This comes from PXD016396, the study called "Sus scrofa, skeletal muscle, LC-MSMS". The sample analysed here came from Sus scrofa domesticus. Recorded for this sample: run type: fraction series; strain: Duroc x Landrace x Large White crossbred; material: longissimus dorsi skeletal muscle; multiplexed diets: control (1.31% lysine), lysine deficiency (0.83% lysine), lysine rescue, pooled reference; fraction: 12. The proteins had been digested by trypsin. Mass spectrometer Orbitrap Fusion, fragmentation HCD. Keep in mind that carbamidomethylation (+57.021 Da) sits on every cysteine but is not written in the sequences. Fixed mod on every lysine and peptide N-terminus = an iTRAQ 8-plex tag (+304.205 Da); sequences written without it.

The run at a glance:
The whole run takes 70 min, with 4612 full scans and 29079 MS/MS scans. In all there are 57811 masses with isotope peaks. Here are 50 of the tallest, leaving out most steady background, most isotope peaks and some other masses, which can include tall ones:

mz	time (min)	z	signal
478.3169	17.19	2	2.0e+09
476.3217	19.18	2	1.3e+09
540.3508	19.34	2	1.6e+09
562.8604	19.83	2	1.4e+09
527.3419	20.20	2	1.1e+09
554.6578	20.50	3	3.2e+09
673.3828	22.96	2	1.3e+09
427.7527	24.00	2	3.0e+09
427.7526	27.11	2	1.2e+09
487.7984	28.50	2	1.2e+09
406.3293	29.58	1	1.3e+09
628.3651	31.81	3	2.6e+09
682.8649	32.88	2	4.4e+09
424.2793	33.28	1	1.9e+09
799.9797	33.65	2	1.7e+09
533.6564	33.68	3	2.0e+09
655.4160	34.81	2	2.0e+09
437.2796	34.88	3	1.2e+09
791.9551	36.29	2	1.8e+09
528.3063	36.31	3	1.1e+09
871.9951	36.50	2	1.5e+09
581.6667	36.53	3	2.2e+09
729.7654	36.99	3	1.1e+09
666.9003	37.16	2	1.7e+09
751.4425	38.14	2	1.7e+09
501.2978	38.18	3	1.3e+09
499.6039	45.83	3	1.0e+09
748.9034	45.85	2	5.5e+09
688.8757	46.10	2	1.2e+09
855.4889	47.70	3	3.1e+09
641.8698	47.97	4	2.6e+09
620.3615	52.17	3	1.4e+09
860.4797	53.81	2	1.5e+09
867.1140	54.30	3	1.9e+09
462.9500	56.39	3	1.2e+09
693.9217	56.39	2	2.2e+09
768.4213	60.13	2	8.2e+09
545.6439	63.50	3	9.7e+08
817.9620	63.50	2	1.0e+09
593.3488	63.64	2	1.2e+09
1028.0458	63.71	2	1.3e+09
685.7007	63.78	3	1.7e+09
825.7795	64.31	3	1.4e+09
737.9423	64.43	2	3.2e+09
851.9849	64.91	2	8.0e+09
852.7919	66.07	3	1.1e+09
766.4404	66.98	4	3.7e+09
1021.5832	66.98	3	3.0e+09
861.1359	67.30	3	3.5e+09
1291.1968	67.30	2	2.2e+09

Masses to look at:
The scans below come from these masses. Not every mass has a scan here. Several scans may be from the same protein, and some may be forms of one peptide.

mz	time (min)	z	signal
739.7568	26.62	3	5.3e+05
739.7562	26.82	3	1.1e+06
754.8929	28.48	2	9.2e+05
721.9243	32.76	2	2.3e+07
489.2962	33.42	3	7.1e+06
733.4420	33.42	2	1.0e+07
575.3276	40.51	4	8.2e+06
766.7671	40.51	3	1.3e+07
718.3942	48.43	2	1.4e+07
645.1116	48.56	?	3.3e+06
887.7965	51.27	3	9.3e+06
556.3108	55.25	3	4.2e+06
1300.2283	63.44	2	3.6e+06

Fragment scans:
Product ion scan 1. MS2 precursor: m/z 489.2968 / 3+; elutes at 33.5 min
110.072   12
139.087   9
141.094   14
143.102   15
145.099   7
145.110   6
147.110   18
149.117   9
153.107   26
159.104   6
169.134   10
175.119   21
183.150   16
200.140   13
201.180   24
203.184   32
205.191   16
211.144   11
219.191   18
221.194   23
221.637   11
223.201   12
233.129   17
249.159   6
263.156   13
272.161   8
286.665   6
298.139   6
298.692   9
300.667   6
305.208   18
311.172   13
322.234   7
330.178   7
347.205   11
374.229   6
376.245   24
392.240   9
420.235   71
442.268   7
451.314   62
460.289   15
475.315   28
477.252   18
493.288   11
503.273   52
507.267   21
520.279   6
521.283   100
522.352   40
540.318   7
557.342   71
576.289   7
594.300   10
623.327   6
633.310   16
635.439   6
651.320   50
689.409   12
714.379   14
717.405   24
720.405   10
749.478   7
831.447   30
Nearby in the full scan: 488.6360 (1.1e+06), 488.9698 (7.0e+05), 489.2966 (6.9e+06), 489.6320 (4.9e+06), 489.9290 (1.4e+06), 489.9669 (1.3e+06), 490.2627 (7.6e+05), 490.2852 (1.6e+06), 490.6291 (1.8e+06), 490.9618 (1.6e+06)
Fragment annotation:
y1 +K: 451.31
y2 +A: 522.35
y3 +L: 635.44
y4 +N: 749.48
b1 +D: 420.24
b2 +T: 521.28
b4 +PV: 717.41
b5 +N: 831.45
b2-H2O: 503.27
a1: 392.24
a2: 493.29
a4: 689.41
int. PVN: 311.17
Rank 1: DTPVNLAK
Certainty: confident
Alternatives: none

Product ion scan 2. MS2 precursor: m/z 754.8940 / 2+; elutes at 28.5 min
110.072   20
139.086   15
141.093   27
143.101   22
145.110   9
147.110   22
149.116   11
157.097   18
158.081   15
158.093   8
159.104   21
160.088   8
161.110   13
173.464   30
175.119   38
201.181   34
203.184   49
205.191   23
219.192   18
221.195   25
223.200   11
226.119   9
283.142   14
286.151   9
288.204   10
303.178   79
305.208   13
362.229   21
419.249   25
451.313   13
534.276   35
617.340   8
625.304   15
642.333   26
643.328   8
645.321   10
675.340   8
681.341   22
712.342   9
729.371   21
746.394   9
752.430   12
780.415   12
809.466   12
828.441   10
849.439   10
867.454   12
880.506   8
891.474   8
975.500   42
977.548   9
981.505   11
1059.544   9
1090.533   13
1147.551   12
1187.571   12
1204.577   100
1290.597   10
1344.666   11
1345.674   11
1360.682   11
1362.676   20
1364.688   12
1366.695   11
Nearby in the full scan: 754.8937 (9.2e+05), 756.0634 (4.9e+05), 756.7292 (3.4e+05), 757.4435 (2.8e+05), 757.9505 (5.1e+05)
Fragment annotation:
y1 +R: 175.12
y2 +Q: 303.18
y6: 675.34
y10: 1090.53
b1 +N: 419.25
b6: 891.47
y1-NH3: 158.09
y2-NH3: 286.15
parent-NH3^2+: 746.39
intact tag: 305.21
Rank 1: NSNLTGISDQR
Certainty: leaning
Alternatives: none

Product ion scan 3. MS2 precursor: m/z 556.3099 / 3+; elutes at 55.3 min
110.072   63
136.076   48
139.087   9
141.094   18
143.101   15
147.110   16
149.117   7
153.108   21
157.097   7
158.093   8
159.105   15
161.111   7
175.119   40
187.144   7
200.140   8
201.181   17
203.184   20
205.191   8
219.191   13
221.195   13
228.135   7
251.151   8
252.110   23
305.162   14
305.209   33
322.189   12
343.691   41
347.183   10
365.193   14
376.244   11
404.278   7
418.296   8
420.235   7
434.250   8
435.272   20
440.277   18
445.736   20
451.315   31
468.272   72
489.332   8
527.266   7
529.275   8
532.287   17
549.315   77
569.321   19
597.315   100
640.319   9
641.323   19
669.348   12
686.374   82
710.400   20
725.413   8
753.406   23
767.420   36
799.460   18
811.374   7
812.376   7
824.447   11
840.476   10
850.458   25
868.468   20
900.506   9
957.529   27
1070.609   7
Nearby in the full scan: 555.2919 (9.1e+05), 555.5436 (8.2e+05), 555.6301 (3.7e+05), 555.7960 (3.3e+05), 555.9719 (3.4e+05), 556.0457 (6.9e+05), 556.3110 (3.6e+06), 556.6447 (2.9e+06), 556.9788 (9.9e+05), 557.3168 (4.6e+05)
Fragment annotation:
y1 +R: 175.12
y2 +F: 322.19
y3 +L: 435.27
y4 +N: 549.32
y5 +H: 686.37
y5^2+: 343.69
y6 +I: 799.46
y7 +T: 900.51
y8 +G: 957.53
y9 +L: 1070.61
b1 +Y: 468.27
b2 +E: 597.32
b3 +L: 710.40
b4 +G: 767.42
b5 +T: 868.47
y1-NH3: 158.09
y2-NH3: 305.16
y4-NH3: 532.29
y5-NH3: 669.35
b5-H2O: 850.46
a1: 440.28
a2: 569.32
a5: 840.48
int. NL-CO: 200.14
int. NL: 228.14
int. IH: 251.15
int. HN: 252.11
int. IHN: 365.19
immonium H: 110.07
immonium Y: 136.08
Rank 1: YELGTIHNLFR
Certainty: confident
Alternatives: none

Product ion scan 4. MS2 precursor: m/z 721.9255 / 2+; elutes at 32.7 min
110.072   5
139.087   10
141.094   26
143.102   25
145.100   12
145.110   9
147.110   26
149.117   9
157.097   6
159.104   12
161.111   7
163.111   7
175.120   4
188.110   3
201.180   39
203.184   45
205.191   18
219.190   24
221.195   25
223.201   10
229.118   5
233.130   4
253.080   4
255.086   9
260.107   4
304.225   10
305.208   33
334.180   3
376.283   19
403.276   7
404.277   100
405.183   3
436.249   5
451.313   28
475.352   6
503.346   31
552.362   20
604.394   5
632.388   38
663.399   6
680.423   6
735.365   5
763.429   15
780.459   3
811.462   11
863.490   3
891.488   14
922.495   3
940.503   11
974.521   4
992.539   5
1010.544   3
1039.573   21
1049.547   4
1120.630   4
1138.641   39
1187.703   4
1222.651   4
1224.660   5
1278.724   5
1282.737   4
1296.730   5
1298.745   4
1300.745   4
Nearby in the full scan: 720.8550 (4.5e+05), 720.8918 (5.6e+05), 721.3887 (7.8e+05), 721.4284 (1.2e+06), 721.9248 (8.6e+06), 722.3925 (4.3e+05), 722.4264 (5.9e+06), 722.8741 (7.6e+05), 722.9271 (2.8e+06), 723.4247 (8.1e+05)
Fragment annotation:
y1 +K: 451.31
y2 +T: 552.36
y3 +Q: 680.42
b1 +M: 436.25
b4 +IDV: 763.43
b5 +Q: 891.49
b6 +T: 992.54
y3-NH3: 663.40
b6-H2O: 974.52
a5: 863.49
Rank 1: MIDVQTK
Certainty: tentative
Alternatives: none

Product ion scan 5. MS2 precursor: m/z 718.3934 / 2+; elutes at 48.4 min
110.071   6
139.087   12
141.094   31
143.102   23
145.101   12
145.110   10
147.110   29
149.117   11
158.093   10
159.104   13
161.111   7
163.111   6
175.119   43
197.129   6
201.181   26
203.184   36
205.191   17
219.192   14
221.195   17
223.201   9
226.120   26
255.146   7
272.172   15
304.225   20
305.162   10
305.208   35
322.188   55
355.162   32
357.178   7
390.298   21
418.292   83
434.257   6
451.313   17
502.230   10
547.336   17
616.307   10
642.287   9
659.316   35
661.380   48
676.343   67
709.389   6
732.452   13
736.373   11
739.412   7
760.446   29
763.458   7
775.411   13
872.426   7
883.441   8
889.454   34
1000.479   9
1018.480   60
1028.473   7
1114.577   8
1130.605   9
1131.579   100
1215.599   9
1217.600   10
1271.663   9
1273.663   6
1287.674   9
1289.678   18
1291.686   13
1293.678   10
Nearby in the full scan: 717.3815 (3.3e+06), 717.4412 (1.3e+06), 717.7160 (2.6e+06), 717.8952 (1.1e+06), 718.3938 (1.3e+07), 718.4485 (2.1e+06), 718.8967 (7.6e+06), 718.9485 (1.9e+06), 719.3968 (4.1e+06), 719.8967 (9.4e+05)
Fragment annotation:
y1 +R: 175.12
y2 +F: 322.19
y5 +PQE: 676.34
y6 +V: 775.41
y7 +N: 889.45
y8 +E: 1018.48
b1 +I: 418.29
b2 +E: 547.34
b3 +N: 661.38
b4 +V: 760.45
y1-NH3: 158.09
y2-NH3: 305.16
y5-NH3: 659.32
y7-NH3: 872.43
y8-H2O: 1000.48
a1: 390.30
a4: 732.45
parent-H2O^2+: 709.39
int. VP: 197.13
int. PQ: 226.12
int. PQE: 355.16
int. PQEF: 502.23
Rank 1: IENVPQEFR
Certainty: confident
Alternatives: none

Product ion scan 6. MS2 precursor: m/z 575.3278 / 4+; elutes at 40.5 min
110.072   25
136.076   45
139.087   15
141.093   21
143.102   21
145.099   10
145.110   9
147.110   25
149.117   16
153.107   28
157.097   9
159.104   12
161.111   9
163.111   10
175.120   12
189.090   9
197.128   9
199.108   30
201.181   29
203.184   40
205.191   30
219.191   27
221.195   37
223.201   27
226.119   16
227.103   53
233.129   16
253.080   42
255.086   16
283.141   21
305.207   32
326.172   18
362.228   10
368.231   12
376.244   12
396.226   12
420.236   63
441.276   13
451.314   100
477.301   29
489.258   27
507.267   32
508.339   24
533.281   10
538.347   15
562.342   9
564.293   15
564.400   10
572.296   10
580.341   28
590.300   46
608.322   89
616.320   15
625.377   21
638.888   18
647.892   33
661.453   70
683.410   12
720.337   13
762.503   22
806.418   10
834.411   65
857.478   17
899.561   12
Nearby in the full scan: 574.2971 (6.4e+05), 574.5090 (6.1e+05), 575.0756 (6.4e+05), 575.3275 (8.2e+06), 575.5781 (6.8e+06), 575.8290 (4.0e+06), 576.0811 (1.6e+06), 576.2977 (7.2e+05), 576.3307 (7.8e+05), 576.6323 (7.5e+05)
Fragment annotation:
y1 +K: 451.31
y2 +L: 564.40
y3 +P: 661.45
y4 +T: 762.50
y5 +H: 899.56
y9^2+: 647.89
y10^2+ +A: 683.41
b1 +D: 420.24
b2 +S: 507.27
b3 +T: 608.32
b5 +PE: 834.41
y5-H2O^2+: 441.28
y9-H2O^2+: 638.89
b2-H2O: 489.26
b3-H2O: 590.30
a5: 806.42
int. PQG: 283.14
int. PEV: 326.17
int. VAPQ: 396.23
int. PQGLH: 533.28
immonium H: 110.07
Rank 1: DSTPEVAPQGLHTPLK
Certainty: confident
Alternatives: none

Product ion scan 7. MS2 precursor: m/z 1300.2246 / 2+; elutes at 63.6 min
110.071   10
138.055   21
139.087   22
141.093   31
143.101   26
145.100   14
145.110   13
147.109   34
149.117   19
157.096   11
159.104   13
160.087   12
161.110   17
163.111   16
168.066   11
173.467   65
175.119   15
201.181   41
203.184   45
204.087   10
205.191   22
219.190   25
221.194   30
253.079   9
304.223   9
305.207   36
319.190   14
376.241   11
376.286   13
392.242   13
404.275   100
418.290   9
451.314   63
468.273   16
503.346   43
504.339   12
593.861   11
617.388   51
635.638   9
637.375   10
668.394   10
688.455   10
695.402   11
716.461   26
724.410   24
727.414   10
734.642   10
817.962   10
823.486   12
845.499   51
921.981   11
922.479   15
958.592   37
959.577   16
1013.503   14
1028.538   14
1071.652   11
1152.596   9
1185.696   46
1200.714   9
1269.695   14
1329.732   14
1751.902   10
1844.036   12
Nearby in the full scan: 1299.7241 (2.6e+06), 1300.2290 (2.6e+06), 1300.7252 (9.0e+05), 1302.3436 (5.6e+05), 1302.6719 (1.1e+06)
Fragment annotation:
y1 +K: 451.31
y3 +GE: 637.38
y4 +S: 724.41
y5 +V: 823.49
y9: 1269.70
b1 +V: 404.28
b2 +V: 503.35
b3 +N: 617.39
b4 +V: 716.46
b5 +E: 845.50
b6 +I: 958.59
b7 +I: 1071.65
b8 +E: 1200.71
b9 +E: 1329.73
a1: 376.29
Rank 1: VVNVEIIEEPVSYVSGEK with an M+1 precursor
Certainty: confident
Alternatives: none

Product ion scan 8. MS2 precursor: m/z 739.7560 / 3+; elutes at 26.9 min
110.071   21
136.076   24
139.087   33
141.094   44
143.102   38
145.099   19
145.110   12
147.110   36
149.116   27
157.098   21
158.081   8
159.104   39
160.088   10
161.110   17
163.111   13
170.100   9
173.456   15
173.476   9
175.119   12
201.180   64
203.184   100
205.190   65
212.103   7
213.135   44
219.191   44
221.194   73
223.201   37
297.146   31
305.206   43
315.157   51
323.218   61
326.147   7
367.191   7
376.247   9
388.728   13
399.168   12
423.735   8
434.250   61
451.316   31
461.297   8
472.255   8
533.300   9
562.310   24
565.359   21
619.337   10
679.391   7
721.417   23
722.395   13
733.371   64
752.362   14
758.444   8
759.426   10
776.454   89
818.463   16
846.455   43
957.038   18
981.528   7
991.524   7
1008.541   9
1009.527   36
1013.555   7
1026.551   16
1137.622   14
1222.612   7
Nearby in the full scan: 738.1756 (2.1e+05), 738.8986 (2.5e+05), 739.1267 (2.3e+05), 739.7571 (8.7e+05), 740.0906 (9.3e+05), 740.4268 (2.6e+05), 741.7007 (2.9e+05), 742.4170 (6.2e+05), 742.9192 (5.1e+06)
Fragment annotation:
y1 +K: 451.32
y2 +N: 565.36
y3 +N: 679.39
y4 +P: 776.45
y4^2+: 388.73
b1 +E: 434.25
b2 +Q: 562.31
b3 +G: 619.34
b4 +N: 733.37
b5 +I: 846.46
b6 +Y: 1009.53
b7^2+ +K: 721.42
y4-H2O: 758.44
y4-NH3: 759.43
b6-H2O: 991.52
b9-NH3^2+: 818.46
a6: 981.53
immonium Y: 136.08
Rank 1: EQGNIYKPNNK
Certainty: confident
Alternatives: none

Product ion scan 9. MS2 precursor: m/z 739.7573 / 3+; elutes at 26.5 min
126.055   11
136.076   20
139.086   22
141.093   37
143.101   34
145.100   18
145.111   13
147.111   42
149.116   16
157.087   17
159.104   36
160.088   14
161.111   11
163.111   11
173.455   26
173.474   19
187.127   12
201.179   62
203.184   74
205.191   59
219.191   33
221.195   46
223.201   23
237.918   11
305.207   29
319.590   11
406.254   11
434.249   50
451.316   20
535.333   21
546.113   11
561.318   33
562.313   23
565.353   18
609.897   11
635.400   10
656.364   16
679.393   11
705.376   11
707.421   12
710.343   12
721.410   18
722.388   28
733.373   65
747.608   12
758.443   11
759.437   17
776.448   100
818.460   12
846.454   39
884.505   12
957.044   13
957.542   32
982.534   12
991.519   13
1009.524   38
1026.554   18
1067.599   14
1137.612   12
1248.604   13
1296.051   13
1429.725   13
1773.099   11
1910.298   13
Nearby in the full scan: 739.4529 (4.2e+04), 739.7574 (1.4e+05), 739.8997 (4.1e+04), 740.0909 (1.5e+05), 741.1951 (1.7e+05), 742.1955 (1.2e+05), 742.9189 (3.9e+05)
The same precursor as scan 8 and at about the same time. Recurring here: scan 8's b4, b5, b6, b7^2+, y1, y2, y3 and y4.
Fragment annotation:
y1 +K: 451.32
y2 +N: 565.35
y3 +N: 679.39
y4 +P: 776.45
b1 +E: 434.25
b2 +Q: 562.31
b4 +GN: 733.37
b5 +I: 846.45
b6 +Y: 1009.52
b7^2+ +K: 721.41
y4-H2O: 758.44
y4-NH3: 759.44
b6-H2O: 991.52
b9-NH3^2+: 818.46
a1: 406.25
a4: 705.38
immonium Y: 136.08
intact tag: 305.21
Rank 1: EQGNIYKPNNK
Certainty: confident
Alternatives: none

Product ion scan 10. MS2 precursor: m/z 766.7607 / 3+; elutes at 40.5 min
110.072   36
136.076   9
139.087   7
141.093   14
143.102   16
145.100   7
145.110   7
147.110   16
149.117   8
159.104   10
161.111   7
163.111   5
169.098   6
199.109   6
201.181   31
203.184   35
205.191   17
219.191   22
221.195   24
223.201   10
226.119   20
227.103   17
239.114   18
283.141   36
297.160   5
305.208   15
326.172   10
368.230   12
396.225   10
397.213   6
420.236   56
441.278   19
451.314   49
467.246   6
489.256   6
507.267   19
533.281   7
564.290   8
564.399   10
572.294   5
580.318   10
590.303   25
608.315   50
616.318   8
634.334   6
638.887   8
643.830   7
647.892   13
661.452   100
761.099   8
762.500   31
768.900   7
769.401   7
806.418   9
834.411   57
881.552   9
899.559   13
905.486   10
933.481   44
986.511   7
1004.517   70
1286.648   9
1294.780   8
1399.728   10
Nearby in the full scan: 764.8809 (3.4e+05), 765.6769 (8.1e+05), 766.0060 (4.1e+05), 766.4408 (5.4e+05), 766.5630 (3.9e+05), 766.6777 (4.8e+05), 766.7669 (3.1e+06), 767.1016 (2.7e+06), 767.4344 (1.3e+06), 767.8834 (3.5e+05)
Same neutral mass as scan 6, at another charge and at about the same time. Recurring here: scan 6's b3, b5, y1, y2, y3, y4, y5 and y9^2+.
Fragment annotation:
y1 +K: 451.31
y2 +L: 564.40
y3 +P: 661.45
y4 +T: 762.50
y5 +H: 899.56
y9: 1294.78
y9^2+: 647.89
b1 +D: 420.24
b2 +S: 507.27
b3 +T: 608.32
b5 +PE: 834.41
b6 +V: 933.48
b7 +A: 1004.52
b10 +PQG: 1286.65
b11 +L: 1399.73
b12^2+ +H: 768.90
y5-H2O: 881.55
y5-H2O^2+: 441.28
y9-H2O^2+: 638.89
b2-H2O: 489.26
b3-H2O: 590.30
b7-H2O: 986.51
a3: 580.32
a5: 806.42
a6: 905.49
parent-NH3^3+: 761.10
int. AP: 169.10
int. TP: 199.11
int. PQ: 226.12
int. PE: 227.10
int. HT: 239.11
int. PQG: 283.14
int. PEV: 326.17
int. VAPQ: 396.23
int. PQGLH: 533.28
immonium H: 110.07
b12^2+ iso1: 769.40
Rank 1: DSTPEVAPQGLHTPLK
Certainty: confident
Alternatives: none

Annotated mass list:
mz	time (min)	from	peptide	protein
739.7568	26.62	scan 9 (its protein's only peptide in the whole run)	EQGNIYKPNNK	CAV1 (rests on one peptide)
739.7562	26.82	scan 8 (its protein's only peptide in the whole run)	EQGNIYKPNNK	CAV1 (rests on one peptide)
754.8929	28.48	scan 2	NSNLTGISDQR (uncertain)	SERPIND1, if the peptide is right
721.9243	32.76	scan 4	MIDVQTK (uncertain)	-
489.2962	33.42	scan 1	DTPVNLAK	IF rod domain-containing protein (A0A8D1IC22)
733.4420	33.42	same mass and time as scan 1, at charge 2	DTPVNLAK	IF rod domain-containing protein (A0A8D1IC22)
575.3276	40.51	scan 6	DSTPEVAPQGLHTPLK	IF rod domain-containing protein (A0A8D1IC22)
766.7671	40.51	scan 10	DSTPEVAPQGLHTPLK	IF rod domain-containing protein (A0A8D1IC22)
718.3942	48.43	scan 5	IENVPQEFR	IF rod domain-containing protein (A0A8D1IC22)
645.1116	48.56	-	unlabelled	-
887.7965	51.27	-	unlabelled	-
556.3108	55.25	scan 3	YELGTIHNLFR	SERPIND1
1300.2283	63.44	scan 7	VVNVEIIEEPVSYVSGEK with an M+1 precursor	IF rod domain-containing protein (A0A8D1IC22)

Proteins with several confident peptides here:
- Scans 1, 5, 6, 7 and 10: 4 peptides of IF rod domain-containing protein (A0A8D1IC22). These scans cover residues 330-338, 445-452, 575-590 and 733-750 of its 1561 residues.